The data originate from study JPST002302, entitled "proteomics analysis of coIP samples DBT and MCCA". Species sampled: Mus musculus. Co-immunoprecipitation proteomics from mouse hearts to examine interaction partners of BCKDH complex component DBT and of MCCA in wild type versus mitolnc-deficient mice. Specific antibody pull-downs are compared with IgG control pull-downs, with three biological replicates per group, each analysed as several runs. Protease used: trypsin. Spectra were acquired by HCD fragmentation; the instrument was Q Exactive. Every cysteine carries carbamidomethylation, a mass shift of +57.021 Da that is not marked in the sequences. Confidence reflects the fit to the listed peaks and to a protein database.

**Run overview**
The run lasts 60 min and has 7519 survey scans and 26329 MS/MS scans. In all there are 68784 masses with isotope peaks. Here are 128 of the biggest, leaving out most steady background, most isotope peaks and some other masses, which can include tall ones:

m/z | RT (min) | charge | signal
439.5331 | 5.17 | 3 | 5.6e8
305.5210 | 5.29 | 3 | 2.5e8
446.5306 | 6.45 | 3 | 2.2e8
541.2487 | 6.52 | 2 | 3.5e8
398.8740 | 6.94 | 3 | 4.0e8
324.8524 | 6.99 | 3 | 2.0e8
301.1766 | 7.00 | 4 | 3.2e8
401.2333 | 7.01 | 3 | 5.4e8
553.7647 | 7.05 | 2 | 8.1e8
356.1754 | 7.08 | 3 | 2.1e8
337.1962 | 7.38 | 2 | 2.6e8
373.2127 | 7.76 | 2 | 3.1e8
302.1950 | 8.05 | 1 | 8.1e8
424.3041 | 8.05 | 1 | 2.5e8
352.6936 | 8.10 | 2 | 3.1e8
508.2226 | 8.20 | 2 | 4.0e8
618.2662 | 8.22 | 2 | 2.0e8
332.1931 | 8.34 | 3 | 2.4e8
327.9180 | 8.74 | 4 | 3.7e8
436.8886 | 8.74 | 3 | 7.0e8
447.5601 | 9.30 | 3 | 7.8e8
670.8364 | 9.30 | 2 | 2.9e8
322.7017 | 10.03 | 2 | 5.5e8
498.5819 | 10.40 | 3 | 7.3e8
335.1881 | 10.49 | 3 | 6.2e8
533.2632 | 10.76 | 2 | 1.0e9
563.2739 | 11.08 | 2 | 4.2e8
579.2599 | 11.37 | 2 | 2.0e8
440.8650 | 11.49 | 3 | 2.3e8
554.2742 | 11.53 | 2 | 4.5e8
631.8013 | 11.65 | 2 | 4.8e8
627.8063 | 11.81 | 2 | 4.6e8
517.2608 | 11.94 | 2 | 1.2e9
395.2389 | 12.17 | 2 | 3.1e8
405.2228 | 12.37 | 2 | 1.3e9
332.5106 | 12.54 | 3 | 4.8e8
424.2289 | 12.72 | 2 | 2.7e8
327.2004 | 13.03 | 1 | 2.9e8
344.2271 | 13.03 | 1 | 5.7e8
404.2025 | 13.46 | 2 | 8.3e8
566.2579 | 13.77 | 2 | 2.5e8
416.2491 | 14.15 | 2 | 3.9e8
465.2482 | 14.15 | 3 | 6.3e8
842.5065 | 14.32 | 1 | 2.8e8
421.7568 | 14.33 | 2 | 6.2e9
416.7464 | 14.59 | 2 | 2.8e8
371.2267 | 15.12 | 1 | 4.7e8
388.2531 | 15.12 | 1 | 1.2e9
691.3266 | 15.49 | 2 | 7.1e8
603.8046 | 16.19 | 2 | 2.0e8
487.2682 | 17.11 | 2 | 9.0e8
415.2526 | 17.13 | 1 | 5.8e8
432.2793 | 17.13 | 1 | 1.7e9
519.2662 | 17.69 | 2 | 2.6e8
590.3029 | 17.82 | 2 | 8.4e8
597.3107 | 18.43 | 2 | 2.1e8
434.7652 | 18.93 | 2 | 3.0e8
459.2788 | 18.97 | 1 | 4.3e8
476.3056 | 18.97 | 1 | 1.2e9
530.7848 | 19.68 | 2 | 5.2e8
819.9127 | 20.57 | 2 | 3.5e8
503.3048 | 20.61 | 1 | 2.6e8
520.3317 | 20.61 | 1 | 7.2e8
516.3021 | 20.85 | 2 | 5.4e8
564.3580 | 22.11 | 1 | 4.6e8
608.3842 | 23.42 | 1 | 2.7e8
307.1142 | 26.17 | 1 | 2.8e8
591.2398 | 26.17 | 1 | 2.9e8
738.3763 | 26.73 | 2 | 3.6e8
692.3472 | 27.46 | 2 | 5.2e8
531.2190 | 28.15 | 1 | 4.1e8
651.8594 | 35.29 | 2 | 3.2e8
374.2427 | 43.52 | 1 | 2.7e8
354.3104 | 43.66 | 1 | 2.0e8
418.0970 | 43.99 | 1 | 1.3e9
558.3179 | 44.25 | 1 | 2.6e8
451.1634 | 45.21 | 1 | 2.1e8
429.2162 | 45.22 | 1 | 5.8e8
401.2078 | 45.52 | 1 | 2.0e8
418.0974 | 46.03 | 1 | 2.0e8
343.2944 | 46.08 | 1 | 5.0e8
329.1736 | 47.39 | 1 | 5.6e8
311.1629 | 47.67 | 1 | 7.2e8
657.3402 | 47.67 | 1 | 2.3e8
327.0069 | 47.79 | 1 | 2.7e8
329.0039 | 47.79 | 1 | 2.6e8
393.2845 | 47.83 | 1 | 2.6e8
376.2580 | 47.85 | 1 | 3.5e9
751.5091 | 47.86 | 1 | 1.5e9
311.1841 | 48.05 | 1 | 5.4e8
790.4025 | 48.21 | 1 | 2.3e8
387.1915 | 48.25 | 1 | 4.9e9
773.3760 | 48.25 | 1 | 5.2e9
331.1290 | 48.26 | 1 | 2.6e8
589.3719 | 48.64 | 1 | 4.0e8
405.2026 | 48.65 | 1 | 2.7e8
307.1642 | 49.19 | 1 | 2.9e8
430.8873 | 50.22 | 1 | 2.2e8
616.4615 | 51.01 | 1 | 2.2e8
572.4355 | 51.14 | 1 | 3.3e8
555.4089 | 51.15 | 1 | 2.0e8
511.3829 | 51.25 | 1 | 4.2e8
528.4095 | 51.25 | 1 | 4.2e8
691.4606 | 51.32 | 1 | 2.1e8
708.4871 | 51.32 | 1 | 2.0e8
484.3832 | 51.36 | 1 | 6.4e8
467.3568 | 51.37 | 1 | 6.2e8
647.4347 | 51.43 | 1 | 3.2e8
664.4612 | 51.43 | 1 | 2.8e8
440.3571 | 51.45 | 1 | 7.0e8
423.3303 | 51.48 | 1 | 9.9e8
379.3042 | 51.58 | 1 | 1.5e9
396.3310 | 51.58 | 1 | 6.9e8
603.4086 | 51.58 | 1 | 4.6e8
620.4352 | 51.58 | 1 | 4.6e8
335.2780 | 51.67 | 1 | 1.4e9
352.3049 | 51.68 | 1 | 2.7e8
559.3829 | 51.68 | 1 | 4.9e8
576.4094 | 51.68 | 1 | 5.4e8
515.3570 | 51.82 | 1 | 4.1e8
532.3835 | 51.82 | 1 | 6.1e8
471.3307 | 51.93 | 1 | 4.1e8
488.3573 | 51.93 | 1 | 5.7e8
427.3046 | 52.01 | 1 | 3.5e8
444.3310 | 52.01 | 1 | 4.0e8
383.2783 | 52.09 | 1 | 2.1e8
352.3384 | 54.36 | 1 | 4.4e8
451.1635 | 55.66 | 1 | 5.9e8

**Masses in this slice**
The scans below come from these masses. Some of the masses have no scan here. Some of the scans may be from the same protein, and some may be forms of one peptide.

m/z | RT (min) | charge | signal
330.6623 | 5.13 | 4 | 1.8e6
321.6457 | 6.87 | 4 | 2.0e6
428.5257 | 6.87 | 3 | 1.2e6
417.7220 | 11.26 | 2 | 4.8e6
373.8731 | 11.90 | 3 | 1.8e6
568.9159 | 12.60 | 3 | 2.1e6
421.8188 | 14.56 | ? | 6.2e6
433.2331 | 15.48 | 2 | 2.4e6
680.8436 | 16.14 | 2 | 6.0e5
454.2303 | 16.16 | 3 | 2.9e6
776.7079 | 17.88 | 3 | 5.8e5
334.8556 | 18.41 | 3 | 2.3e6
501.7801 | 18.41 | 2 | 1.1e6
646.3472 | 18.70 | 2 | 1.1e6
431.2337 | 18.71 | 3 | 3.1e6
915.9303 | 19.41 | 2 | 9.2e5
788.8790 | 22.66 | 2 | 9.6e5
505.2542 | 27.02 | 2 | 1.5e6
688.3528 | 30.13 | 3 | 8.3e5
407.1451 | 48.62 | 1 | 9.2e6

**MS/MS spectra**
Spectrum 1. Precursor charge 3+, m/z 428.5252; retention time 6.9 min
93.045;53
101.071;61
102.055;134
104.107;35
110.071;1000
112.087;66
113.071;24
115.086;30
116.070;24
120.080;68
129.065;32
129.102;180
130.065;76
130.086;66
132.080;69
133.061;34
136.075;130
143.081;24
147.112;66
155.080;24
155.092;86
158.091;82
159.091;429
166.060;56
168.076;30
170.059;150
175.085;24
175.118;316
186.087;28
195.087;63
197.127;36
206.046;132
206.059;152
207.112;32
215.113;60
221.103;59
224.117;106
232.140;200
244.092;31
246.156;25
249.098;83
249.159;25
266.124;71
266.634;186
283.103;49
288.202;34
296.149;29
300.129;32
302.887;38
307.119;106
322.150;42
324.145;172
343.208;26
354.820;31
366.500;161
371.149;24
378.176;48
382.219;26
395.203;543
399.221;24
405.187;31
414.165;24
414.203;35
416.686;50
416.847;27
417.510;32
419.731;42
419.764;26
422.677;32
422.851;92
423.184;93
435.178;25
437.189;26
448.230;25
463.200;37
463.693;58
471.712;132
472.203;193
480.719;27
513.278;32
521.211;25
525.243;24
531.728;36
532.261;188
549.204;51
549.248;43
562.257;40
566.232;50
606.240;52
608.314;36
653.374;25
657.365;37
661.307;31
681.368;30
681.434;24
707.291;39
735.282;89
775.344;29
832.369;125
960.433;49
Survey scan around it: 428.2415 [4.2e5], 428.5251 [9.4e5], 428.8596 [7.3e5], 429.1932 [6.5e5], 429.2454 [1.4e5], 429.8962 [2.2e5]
Annotation:
175.118,y1
232.140,y2
395.203,y3
532.261,y4
266.634,y4^2
661.307,y5
775.344,y6
832.369,y7
416.686,y7^2
960.433,y8
480.719,y8^2
549.248,y9^2
366.500,y9^3
324.145,b2
158.091,y1-NH3
215.113,y2-NH3
378.176,y3-NH3
322.150,y5-H2O^2
471.712,y8-H2O^2
472.203,y8-NH3^2
435.178,b3-NH3
606.240,b5-NH3
735.282,b6-NH3
296.149,a2
422.851,precursor-NH3^3
186.087,internal-QG
244.092,internal-NE
266.124,internal-HQ
300.129,internal-QGN
437.189,internal-HQGN
101.071,Imm-Q
102.055,Imm-E
110.071,Imm-H
112.087,Imm-R-NH3
136.075,Imm-Y
159.091,Imm-W
423.184,precursor-NH3^3 iso1
Likeliest peptide: WHQGNEHYGR 99%
Protein: Ryanodine receptor 2 (Ryr2, E9Q401)

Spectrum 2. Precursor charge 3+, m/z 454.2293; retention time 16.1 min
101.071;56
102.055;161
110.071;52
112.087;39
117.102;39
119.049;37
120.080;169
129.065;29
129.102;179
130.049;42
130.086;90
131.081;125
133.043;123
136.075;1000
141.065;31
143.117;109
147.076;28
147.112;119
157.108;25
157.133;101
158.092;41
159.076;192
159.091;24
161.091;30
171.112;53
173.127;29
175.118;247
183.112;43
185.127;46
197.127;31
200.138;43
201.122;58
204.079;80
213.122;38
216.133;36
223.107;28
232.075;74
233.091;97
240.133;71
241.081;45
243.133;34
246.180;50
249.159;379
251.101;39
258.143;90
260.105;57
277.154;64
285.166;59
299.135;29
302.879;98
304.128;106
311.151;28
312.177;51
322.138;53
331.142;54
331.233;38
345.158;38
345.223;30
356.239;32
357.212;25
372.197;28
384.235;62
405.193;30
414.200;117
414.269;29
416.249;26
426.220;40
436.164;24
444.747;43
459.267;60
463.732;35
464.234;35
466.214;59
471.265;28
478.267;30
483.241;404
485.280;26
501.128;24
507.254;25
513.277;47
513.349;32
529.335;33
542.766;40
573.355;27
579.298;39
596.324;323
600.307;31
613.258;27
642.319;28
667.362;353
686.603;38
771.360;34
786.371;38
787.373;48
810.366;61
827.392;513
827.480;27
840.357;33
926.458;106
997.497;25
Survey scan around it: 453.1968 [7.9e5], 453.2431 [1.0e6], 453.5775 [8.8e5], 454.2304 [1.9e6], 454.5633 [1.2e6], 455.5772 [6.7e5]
Annotation:
175.118,y1
312.177,y2
426.220,y3
483.241,y4
596.324,y5
667.362,y6
827.392,y7
414.200,y7^2
926.458,y8
463.732,y8^2
997.497,y9
542.766,y10^2
277.154,b2
157.108,y1-H2O
158.092,y1-NH3
466.214,y4-NH3
579.298,y5-NH3
810.366,y7-NH3
249.159,a2
131.081,internal-SA-CO
141.065,internal-SA-H2O
143.117,internal-AV-CO
157.133,internal-AL-CO
159.076,internal-SA
171.112,internal-AV
185.127,internal-AL
204.079,internal-CA-CO
223.107,internal-YS-CO
232.075,internal-CA
233.091,internal-YS-H2O
240.133,internal-SAV-H2O
251.101,internal-YS
258.143,internal-SAV
260.105,internal-VC
304.128,internal-YSA-H2O
322.138,internal-YSA
331.142,internal-AVC
345.158,internal-CAL
110.071,Imm-H
112.087,Imm-R-NH3
133.043,Imm-C(cam)
136.075,Imm-Y
464.234,y8^2 iso1
Likeliest peptide: LYSAVCALGNHR 99%
Protein: Ryanodine receptor 2 (Ryr2, E9Q401)

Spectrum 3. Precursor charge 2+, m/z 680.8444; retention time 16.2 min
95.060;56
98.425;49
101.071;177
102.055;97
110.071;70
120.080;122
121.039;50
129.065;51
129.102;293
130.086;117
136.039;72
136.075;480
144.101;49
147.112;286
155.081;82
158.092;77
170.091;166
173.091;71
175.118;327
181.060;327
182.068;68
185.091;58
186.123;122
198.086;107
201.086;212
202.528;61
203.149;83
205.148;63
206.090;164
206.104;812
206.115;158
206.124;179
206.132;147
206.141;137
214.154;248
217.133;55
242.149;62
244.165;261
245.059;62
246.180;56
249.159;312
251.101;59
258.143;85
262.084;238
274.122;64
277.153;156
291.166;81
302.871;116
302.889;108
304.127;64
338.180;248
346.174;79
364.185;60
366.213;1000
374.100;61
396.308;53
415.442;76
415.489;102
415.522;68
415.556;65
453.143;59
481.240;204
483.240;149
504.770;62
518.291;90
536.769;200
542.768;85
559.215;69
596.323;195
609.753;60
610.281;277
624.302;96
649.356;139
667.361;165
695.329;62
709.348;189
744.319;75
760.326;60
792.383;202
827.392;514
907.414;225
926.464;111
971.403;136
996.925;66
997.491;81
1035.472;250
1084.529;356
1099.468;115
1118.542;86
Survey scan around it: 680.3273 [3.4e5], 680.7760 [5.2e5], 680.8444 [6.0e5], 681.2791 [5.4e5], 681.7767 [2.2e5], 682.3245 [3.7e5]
Same neutral mass as scan 2, in a different charge state and at about the same time. Recurring here: scan 2's y1, y4, y5, y6, y7, y8, y9 and y10^2.
Annotation:
175.118,y1
483.240,y4
596.323,y5
667.361,y6
827.392,y7
926.464,y8
997.491,y9
1084.529,y10
542.768,y10^2
624.302,y11^2
277.153,b2
364.185,b3
158.092,y1-NH3
346.174,b3-H2O
249.159,a2
242.149,internal-ALG
258.143,internal-SAV
110.071,Imm-H
136.075,Imm-Y
Likeliest peptide: LYSAVCALGNHR 99%
Protein: Ryanodine receptor 2 (Ryr2, E9Q401)

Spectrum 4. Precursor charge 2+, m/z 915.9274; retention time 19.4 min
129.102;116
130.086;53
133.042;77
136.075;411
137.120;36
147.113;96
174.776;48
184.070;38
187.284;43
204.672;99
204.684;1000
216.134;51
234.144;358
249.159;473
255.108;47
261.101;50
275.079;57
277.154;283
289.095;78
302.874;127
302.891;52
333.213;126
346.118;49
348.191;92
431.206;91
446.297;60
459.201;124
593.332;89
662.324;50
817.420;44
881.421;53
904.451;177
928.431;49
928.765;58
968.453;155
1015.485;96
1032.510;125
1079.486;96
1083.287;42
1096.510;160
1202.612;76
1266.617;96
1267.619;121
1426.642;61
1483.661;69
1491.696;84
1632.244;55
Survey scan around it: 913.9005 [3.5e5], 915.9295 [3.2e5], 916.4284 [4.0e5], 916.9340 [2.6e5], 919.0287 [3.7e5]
Annotation:
147.113,y1
234.144,y2
333.213,y3
446.297,y4
593.332,y5
881.421,y7
968.453,y8
1096.510,y9
1266.617,y11
1426.642,y12
1483.661,y13
277.154,b2
348.191,b3
129.102,y1-H2O
130.086,y1-NH3
216.134,y2-H2O
817.420,y7-CH4SO
904.451,y8-CH4SO
1032.510,y9-CH4SO
1079.486,y9-NH3
1202.612,y11-CH4SO
249.159,a2
261.101,internal-CQ-CO
275.079,internal-GCG
289.095,internal-CQ
346.118,internal-AGCG
459.201,internal-CGLQ
133.042,Imm-C(cam)
136.075,Imm-Y
1267.619,y11 iso1
Likeliest peptide: YLAGCGLQSCQM[+15.9949]LVSK 99%
Protein: Ryanodine receptor 2 (Ryr2, E9Q401)

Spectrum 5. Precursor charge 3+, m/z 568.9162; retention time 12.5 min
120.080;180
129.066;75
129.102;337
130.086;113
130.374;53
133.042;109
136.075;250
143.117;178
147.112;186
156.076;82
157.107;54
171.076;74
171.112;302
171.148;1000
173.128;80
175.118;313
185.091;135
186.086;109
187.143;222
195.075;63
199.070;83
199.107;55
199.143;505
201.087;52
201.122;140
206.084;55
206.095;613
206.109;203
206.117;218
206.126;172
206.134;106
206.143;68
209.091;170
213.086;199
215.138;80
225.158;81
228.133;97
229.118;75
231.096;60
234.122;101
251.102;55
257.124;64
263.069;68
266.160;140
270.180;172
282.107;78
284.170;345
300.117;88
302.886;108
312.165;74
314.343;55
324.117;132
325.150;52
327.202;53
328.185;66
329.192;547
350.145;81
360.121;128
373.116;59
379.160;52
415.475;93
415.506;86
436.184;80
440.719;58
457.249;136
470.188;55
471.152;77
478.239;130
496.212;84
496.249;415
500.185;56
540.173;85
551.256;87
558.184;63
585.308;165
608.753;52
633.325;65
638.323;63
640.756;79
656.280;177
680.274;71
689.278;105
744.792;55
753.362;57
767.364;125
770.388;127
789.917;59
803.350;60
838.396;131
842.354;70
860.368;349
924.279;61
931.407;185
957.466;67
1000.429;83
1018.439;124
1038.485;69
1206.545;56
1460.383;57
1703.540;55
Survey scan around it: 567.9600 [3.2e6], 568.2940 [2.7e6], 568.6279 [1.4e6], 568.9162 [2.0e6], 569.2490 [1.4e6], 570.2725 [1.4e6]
Annotation:
147.112,y1
284.170,y2
496.249,y4
656.280,y5
803.350,y6
860.368,y7
931.407,y8
1018.439,y9
640.756,y11^2
689.278,y12^2
199.143,b2
328.185,b3
129.102,y1-H2O
130.086,y1-NH3
266.160,y2-H2O
478.239,y4-H2O
842.354,y7-H2O
1000.429,y9-H2O
608.753,y11-CH4SO^2
680.274,y12-H2O^2
744.792,y13-H2O^2
838.396,b9-CH4SO
171.148,a2
350.145,internal-PDH
360.121,internal-PDM[+15.9949]
373.116,internal-CPD
120.080,Imm-F
133.042,Imm-C(cam)
Likeliest peptide: VVEPDM[+15.9949]SAGFCPDHK 99%
Protein: Ryanodine receptor 2 (Ryr2, E9Q401)
Likely also present: VAVVQYSGQGQQQPGR (3+, m/z 567.96): b2 171.112, y1 175.118, b3 270.180, y3 329.192, y4 457.249, y5 585.308, y7 770.388

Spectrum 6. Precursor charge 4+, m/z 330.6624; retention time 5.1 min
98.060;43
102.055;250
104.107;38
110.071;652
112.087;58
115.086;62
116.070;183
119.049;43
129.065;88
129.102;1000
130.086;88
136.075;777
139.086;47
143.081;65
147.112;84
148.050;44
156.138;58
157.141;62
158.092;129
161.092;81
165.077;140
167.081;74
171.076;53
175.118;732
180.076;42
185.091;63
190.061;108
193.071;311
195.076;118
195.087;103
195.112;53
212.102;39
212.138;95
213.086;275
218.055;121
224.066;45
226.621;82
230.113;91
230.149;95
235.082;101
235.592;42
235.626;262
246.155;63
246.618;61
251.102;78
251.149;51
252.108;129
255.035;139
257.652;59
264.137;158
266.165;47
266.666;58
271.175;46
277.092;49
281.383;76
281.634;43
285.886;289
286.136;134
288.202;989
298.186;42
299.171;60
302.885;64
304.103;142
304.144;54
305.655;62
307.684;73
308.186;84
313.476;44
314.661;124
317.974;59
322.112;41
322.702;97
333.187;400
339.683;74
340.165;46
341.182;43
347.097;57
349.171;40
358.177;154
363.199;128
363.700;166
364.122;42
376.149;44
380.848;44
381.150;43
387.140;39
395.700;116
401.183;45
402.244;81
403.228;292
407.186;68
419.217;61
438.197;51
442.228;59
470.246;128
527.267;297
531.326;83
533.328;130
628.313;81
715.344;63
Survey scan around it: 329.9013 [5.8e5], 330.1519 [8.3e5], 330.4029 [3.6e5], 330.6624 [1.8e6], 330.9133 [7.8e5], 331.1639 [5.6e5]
Annotation:
175.118,y1
246.155,y2
333.187,y3
470.246,y4
235.626,y4^2
527.267,y5
264.137,y5^2
628.313,y6
314.661,y6^2
715.344,y7
358.177,y7^2
230.149,b2
442.228,b4
158.092,y1-NH3
226.621,y4-H2O^2
305.655,y6-H2O^2
349.171,y7-H2O^2
212.138,b2-H2O
341.182,internal-KPD
376.149,internal-PDY
110.071,Imm-H
112.087,Imm-R-NH3
136.075,Imm-Y
Likeliest peptide: TKPDYSTGHSAR 99%
Protein: Ryanodine receptor 2 (Ryr2, E9Q401)

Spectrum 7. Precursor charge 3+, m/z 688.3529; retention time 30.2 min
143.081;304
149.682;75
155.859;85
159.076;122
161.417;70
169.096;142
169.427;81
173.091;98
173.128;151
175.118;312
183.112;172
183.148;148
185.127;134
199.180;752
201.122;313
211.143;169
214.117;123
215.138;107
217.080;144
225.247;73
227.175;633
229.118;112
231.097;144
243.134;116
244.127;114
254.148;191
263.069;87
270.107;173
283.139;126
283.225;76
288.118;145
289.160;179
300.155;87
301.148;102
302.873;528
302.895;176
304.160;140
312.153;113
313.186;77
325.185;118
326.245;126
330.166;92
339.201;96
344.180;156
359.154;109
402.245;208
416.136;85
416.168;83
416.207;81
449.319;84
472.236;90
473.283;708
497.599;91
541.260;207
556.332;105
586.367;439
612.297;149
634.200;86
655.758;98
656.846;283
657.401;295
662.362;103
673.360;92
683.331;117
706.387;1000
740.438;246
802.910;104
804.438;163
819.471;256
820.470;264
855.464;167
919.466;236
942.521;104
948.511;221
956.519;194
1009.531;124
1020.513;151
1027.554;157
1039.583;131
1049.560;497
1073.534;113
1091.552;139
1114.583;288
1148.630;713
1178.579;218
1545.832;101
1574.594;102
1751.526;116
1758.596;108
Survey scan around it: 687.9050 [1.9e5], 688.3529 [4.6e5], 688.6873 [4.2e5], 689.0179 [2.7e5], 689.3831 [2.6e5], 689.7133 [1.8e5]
Annotation:
175.118,y1
289.160,y2
402.245,y3
473.283,y4
586.367,y5
657.401,y6
804.438,y7
919.466,y8
1020.513,y9
1091.552,y10
1178.579,y11
143.081,b2
214.117,b3
301.148,b4
740.438,y7-CH4SO
855.464,y8-CH4SO
1027.554,y10-CH4SO
1073.534,y10-H2O
1114.583,y11-CH4SO
283.139,b4-H2O
612.297,b7-H2O
683.331,b8-H2O
244.127,internal-TAA
270.107,internal-DTA-H2O
288.118,internal-DTA
312.153,internal-LDT-H2O
330.166,internal-LDT
359.154,internal-DTAA
Likeliest peptide: AAASLDTAALSATDM[+15.9949]ALALNR 99%
Protein: Ryanodine receptor 2 (Ryr2, E9Q401)
Likely also present: LIVTELPVSFTR (2+, m/z 687.90): b2 227.175, b3 326.245, b5 556.332, y6 706.387, y7 819.471, y8 948.511, y9 1049.560, y10 1148.630

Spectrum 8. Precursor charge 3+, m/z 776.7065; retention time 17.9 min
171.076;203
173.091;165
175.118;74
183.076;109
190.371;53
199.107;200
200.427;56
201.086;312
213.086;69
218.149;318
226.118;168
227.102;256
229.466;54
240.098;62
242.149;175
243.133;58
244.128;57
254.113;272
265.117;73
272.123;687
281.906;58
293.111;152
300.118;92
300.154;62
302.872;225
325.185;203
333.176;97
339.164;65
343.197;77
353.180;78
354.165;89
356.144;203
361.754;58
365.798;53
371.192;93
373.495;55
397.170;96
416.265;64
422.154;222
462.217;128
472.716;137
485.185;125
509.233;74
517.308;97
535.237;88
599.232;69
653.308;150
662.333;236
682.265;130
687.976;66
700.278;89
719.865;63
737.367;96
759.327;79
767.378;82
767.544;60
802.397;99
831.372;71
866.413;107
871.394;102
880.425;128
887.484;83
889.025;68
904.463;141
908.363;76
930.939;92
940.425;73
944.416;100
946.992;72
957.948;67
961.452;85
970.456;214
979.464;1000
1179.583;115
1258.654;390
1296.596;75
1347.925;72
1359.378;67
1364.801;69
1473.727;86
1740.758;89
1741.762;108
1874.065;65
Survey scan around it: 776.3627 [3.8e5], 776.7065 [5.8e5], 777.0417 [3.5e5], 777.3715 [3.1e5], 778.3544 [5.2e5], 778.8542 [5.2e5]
Annotation:
218.149,y2
333.176,y3
462.217,y4
662.333,y6
904.463,y8
1258.654,y11
1473.727,y14
737.367,y14^2
866.413,y16^2
930.939,y17^2
979.464,y18^2
201.086,b2
272.123,b3
371.192,b4
970.456,y18-H2O^2
183.076,b2-H2O
254.113,b3-H2O
353.180,b4-H2O
173.091,a2
244.128,a3
343.197,a4
199.107,internal-TP
227.102,internal-PE
242.149,internal-AAV
243.133,internal-EI
356.144,internal-PEE
485.185,internal-PEEE
599.232,internal-PEEEGG
Likeliest peptide: EAAVPEEEGGTPEKEISIEDAK 99%
Protein: Ryanodine receptor 2 (Ryr2, E9Q401)

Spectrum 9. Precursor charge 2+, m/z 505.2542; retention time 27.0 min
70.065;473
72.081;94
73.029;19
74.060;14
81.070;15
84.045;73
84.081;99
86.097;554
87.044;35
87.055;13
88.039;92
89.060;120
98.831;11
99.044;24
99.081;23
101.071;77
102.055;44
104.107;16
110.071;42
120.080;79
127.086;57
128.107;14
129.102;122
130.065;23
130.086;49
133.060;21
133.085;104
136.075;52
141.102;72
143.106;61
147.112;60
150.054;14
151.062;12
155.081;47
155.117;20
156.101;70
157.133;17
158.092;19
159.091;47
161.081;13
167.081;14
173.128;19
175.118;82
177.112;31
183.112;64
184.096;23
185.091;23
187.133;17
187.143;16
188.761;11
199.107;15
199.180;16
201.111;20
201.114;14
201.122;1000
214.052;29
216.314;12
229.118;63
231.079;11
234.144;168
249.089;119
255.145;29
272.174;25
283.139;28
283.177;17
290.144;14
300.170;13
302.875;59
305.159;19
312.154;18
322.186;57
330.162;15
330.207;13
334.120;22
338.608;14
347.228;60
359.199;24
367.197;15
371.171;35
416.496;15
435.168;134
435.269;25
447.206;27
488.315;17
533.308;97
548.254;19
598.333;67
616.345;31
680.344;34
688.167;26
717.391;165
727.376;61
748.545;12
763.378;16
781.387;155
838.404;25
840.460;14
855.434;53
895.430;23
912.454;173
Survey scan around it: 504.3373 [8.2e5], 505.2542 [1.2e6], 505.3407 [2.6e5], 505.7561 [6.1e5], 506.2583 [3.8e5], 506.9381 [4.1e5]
Annotation:
147.112,y1
234.144,y2
347.228,y3
533.308,y4
680.344,y5
781.387,y6
229.118,b2
330.162,b3
129.102,y1-H2O
130.086,y1-NH3
616.345,y5-CH4SO
717.391,y6-CH4SO
763.378,y6-H2O
312.154,b3-H2O
88.039,a1
201.122,a2
435.168,internal-TM[+15.9949]W
447.206,internal-M[+15.9949]WL
548.254,internal-ITM[+15.9949]W
74.060,Imm-T
84.081,Imm-K-NH3
86.097,Imm-L/I
159.091,Imm-W
Likeliest peptide: DITM[+15.9949]WLSK 99%
Protein: Ryanodine receptor 2 (Ryr2, E9Q401)

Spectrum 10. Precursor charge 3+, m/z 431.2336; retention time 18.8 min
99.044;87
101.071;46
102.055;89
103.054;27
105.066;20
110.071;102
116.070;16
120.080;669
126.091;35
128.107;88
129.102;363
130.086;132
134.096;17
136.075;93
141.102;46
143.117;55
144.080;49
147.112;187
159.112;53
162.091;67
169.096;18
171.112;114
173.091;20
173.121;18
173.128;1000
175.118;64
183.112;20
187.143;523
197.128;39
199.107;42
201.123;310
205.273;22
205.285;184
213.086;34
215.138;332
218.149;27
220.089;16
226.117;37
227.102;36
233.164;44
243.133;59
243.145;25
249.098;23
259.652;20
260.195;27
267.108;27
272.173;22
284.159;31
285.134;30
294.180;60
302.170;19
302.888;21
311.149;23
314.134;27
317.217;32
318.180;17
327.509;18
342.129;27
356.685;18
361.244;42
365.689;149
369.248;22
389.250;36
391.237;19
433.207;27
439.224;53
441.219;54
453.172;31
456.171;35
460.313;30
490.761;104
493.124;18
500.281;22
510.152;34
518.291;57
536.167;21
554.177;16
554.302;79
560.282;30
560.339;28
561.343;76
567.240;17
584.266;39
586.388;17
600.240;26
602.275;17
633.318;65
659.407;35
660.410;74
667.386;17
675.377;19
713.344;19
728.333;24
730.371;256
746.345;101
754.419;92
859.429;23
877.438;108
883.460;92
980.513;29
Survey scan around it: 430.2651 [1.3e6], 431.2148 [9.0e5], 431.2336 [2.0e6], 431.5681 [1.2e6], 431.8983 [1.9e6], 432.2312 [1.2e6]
Annotation:
147.112,y1
389.250,y3
518.291,y4
259.652,y4^2
633.318,y5
730.371,y6
365.689,y6^2
877.438,y7
439.224,y7^2
201.123,b2
302.170,b3
129.102,y1-H2O
130.086,y1-NH3
500.281,y4-H2O
713.344,y6-NH3
356.685,y6-H2O^2
859.429,y7-H2O
183.112,b2-H2O
284.159,b3-H2O
173.128,a2
187.143,internal-IT-CO
197.128,internal-IT-H2O
213.086,internal-PD
215.138,internal-IT
243.145,internal-NK
342.129,internal-PDE
456.171,internal-PDEN
584.266,internal-PDENK
102.055,Imm-E
120.080,Imm-F
Likeliest peptide: SITLFPDENKK 99%
Protein: Ryanodine receptor 2 (Ryr2, E9Q401)
Likely also present: LEAPESILHER (3+, m/z 431.90): y1 175.118, b2 243.133, y3 441.219, y4 554.302, y5 667.386, y6 754.419, y7 883.460, y8 980.513

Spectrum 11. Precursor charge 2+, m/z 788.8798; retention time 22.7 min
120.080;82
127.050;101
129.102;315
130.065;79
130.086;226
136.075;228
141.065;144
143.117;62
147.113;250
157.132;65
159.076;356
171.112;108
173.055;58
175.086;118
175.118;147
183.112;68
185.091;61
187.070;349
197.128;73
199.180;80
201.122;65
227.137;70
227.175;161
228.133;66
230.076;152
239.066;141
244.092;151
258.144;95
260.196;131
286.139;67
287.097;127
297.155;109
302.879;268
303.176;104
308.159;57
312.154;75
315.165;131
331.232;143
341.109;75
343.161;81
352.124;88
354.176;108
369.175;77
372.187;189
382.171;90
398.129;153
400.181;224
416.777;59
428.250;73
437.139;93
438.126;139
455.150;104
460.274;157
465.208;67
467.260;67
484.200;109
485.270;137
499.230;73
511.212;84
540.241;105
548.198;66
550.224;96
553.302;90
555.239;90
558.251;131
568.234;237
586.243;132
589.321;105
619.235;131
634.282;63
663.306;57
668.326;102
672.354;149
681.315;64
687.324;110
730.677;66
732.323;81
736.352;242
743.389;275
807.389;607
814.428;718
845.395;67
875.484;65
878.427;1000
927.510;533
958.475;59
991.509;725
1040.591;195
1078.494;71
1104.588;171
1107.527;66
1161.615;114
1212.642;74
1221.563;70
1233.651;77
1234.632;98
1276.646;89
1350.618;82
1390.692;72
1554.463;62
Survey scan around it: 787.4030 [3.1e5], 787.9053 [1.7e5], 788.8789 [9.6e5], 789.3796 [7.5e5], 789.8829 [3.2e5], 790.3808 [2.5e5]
Annotation:
147.113,y1
260.196,y2
331.232,y3
460.274,y4
589.321,y5
736.352,y6
807.389,y7
878.427,y8
991.509,y9
1104.588,y10
1161.615,y11
1276.646,y12
1390.692,y14
187.070,b2
244.092,b3
586.243,b7
129.102,y1-H2O
130.086,y1-NH3
672.354,y6-CH4SO
743.389,y7-CH4SO
814.428,y8-CH4SO
927.510,y9-CH4SO
1040.591,y10-CH4SO
1212.642,y12-CH4SO
398.129,b5-H2O
455.150,b6-H2O
568.234,b7-H2O
681.315,b8-H2O
159.076,a2
558.251,a7
230.076,internal-GGN[+0.9840]
286.139,internal-N[+0.9840]GL
287.097,internal-GGN[+0.9840]G
343.161,internal-GN[+0.9840]GL
Likeliest peptide: GEGGN[+0.9840]GLLAAM[+15.9949]EEAIK 99%
Protein: Ryanodine receptor 2 (Ryr2, E9Q401)

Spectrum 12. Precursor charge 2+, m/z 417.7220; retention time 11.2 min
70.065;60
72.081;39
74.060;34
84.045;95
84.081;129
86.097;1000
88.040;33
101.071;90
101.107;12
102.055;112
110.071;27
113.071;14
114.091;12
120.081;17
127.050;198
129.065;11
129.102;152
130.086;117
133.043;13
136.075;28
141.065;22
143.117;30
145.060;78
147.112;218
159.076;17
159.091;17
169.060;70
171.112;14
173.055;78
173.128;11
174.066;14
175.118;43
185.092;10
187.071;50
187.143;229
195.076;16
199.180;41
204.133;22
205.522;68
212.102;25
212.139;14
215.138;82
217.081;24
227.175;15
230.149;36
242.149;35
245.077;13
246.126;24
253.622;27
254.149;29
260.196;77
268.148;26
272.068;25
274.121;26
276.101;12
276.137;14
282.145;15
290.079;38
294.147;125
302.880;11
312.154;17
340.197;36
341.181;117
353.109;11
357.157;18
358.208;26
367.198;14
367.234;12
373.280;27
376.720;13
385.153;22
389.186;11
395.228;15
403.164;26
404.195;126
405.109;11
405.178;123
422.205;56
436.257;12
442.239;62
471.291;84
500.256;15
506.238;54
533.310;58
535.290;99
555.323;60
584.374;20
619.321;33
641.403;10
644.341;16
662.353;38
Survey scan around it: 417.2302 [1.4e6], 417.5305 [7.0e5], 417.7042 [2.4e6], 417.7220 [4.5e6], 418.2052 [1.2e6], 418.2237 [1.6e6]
Annotation:
147.112,y1
294.147,y2
422.205,y3
535.290,y4
268.148,y4^2
187.071,b2
129.102,y1-H2O
130.086,y1-NH3
230.149,y2-CH4SO
276.137,y2-H2O
358.208,y3-CH4SO
404.195,y3-H2O
405.178,y3-NH3
471.291,y4-CH4SO
584.374,y5-CH4SO
169.060,b2-H2O
282.145,b3-H2O
395.228,b4-H2O
102.055,a1
159.076,a2
389.186,internal-LQM[+15.9949]
84.045,Imm-E-H2O
84.081,Imm-K-NH3
86.097,Imm-L/I
101.071,Imm-Q
101.107,Imm-K
Likeliest peptide: EGLLQM[+15.9949]K 99%
Protein: Ryanodine receptor 2 (Ryr2, E9Q401) (or a close relative)

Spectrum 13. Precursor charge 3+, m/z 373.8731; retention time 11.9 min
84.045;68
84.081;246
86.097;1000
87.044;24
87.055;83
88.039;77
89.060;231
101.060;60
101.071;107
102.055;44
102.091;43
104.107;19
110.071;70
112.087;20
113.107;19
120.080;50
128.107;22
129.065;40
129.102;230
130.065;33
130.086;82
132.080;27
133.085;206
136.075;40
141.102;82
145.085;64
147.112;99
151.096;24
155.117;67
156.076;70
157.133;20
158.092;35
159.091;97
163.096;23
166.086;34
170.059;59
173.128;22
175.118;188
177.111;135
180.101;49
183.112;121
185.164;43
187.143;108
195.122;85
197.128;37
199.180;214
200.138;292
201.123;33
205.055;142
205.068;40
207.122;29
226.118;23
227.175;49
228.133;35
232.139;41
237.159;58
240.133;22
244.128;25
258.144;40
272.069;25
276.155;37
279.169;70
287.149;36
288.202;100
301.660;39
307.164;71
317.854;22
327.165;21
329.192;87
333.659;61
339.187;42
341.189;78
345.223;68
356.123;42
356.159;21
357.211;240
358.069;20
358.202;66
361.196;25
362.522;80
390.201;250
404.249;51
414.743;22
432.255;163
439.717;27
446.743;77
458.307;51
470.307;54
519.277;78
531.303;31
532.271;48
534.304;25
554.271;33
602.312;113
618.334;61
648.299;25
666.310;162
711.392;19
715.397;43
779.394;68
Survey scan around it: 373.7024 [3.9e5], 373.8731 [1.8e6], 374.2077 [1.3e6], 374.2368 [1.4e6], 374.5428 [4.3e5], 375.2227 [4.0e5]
Annotation:
147.112,y1
276.155,y2
404.249,y3
519.277,y4
666.310,y5
333.659,y5^2
779.394,y6
390.201,y6^2
446.743,y7^2
228.133,b2
129.102,y1-H2O
130.086,y1-NH3
258.144,y2-H2O
602.312,y5-CH4SO
648.299,y5-H2O
301.660,y5-CH4SO^2
715.397,y6-CH4SO
358.202,y6-CH4SO^2
414.743,y7-CH4SO^2
87.055,a1
200.138,a2
84.045,Imm-E-H2O
84.081,Imm-K-NH3
86.097,Imm-L/I
88.039,Imm-D
102.055,Imm-E
Likeliest peptide: NLLLM[+15.9949]DKEK 99%
Protein: Ryanodine receptor 2 (Ryr2, E9Q401)

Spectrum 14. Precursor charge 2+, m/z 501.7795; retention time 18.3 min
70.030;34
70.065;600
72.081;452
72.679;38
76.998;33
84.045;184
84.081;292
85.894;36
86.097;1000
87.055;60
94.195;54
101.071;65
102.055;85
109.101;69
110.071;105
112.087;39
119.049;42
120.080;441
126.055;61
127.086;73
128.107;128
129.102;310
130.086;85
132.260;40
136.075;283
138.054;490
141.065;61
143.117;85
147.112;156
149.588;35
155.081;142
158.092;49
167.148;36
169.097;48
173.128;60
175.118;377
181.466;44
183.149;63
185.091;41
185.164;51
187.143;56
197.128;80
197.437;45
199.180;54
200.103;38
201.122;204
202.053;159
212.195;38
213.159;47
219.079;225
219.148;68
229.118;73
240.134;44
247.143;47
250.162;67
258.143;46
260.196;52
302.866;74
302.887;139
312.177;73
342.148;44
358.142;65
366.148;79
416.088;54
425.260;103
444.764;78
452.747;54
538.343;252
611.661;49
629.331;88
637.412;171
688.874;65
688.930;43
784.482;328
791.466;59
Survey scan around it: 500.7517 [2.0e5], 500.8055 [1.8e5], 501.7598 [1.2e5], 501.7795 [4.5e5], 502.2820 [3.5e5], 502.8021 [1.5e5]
Annotation:
175.118,y1
312.177,y2
425.260,y3
538.343,y4
637.412,y5
784.482,y6
219.079,b2
366.148,b3
158.092,y1-NH3
155.081,b2-CH4SO
72.081,Imm-V
86.097,Imm-L/I
110.071,Imm-H
112.087,Imm-R-NH3
120.080,Imm-F
Likeliest peptide: AM[+15.9949]FVLLHR 99%
Protein: Ryanodine receptor 2 (Ryr2, E9Q401)

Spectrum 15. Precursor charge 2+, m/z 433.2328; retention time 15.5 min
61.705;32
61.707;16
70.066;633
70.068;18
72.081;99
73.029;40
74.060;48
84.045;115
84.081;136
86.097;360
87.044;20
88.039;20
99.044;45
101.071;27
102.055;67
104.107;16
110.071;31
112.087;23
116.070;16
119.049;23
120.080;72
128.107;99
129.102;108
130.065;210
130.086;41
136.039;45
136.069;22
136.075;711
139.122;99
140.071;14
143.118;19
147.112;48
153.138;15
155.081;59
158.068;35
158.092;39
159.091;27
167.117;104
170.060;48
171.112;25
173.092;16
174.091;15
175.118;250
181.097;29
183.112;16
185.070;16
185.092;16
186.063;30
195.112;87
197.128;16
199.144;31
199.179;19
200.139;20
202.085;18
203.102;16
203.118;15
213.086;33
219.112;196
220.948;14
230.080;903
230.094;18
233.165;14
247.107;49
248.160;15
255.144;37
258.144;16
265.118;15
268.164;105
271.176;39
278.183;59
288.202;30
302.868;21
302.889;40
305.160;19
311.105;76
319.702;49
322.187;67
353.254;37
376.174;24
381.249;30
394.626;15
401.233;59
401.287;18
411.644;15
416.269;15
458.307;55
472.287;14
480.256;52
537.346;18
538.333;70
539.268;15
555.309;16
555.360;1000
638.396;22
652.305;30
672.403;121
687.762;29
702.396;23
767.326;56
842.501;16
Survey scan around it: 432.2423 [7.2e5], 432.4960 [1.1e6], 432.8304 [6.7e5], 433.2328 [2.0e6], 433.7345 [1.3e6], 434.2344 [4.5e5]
Annotation:
175.118,y1
288.202,y2
401.287,y3
458.307,y4
555.360,y5
278.183,y5^2
702.396,y6
311.105,b2
158.092,y1-NH3
271.176,y2-NH3
538.333,y5-NH3
638.396,y6-CH4SO
247.107,b2-CH4SO
401.233,precursor-CH4SO^2
143.118,internal-GL-CO
155.081,internal-PG
171.112,internal-GL
268.164,internal-PGL
381.249,internal-PGLL
70.066,Imm-P
86.097,Imm-L/I
112.087,Imm-R-NH3
136.075,Imm-Y
Likeliest peptide: YM[+15.9949]PGLLR 99%
Protein: Ryanodine receptor 2 (Ryr2, E9Q401)

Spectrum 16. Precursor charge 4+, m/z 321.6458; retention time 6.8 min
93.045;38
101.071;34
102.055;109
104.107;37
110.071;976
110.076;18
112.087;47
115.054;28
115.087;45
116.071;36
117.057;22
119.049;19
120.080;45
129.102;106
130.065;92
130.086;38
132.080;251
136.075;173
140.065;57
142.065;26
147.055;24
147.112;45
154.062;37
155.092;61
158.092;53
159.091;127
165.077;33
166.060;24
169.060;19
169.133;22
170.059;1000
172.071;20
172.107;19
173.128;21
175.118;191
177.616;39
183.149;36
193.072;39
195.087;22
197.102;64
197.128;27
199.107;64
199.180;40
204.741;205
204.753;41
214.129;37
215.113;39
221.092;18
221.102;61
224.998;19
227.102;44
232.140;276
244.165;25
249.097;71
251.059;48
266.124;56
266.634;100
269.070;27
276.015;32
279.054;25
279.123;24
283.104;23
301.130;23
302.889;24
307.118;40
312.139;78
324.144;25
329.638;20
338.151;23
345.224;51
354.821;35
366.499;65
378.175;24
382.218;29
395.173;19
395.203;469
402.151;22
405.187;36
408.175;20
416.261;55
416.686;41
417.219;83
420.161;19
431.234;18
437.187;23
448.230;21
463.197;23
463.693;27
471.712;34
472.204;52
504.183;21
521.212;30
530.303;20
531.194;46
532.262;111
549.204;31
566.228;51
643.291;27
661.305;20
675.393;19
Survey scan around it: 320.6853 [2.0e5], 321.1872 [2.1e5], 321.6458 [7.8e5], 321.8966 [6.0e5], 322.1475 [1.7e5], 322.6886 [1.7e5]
The same neutral mass as scan 1, at another charge and at about the same time. The peaks in common include scan 1's y1, y2, y3, y4, y4^2, y5, y7^2 and y9^3.
Annotation:
175.118,y1
232.140,y2
395.203,y3
532.262,y4
266.634,y4^2
661.305,y5
416.686,y7^2
366.499,y9^3
324.144,b2
312.139,b5^2
158.092,y1-NH3
214.129,y2-H2O
215.113,y2-NH3
378.175,y3-NH3
643.291,y5-H2O
408.175,y7-NH3^2
471.712,y8-H2O^2
472.204,y8-NH3^2
172.071,internal-GN
221.092,internal-YG
266.124,internal-HQ
301.130,internal-HY
437.187,internal-HQGN
101.071,Imm-Q
102.055,Imm-E
110.071,Imm-H
112.087,Imm-R-NH3
136.075,Imm-Y
159.091,Imm-W
Likeliest peptide: WHQGNEHYGR 99%
Protein: Ryanodine receptor 2 (Ryr2, E9Q401)

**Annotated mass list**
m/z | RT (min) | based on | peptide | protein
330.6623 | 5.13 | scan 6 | TKPDYSTGHSAR | Ryr2
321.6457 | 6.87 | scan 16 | WHQGNEHYGR | Ryr2
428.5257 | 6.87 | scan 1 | WHQGNEHYGR | Ryr2
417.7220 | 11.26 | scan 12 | EGLLQM[+15.9949]K | Ryr2 (or a close relative)
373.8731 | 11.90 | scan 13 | NLLLM[+15.9949]DKEK | Ryr2
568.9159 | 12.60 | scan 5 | VVEPDM[+15.9949]SAGFCPDHK | Ryr2
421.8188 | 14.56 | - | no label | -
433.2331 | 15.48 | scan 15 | YM[+15.9949]PGLLR | Ryr2
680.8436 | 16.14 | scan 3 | LYSAVCALGNHR | Ryr2
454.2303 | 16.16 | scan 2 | LYSAVCALGNHR | Ryr2
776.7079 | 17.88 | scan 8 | EAAVPEEEGGTPEKEISIEDAK | Ryr2
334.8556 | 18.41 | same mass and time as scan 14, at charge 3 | AM[+15.9949]FVLLHR | Ryr2
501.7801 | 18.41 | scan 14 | AM[+15.9949]FVLLHR | Ryr2
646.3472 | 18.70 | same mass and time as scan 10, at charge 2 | SITLFPDENKK | Ryr2
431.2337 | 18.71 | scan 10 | SITLFPDENKK | Ryr2
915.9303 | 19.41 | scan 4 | YLAGCGLQSCQM[+15.9949]LVSK | Ryr2
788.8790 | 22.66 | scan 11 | GEGGN[+0.9840]GLLAAM[+15.9949]EEAIK | Ryr2
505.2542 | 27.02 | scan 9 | DITM[+15.9949]WLSK | Ryr2
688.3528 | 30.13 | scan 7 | AAASLDTAALSATDM[+15.9949]ALALNR | Ryr2
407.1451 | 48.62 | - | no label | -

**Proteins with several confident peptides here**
- Scans 1, 2, 3, 4, 5, 6, 7, 8, 9, 10, 11, 12, 13, 14, 15 and 16: 14 peptides of Ryanodine receptor 2 (Ryr2, E9Q401). These scans cover residues 313-321, 1145-1154, 1246-1253, 1393-1404, 1661-1672, 1694-1700, 1736-1746, 1854-1875, 1890-1896, 2082-2089, 2267-2282, 2336-2351, 2450-2464 and 2497-2517 of its 4966 residues. 1 of the peptides could also come from a close relative.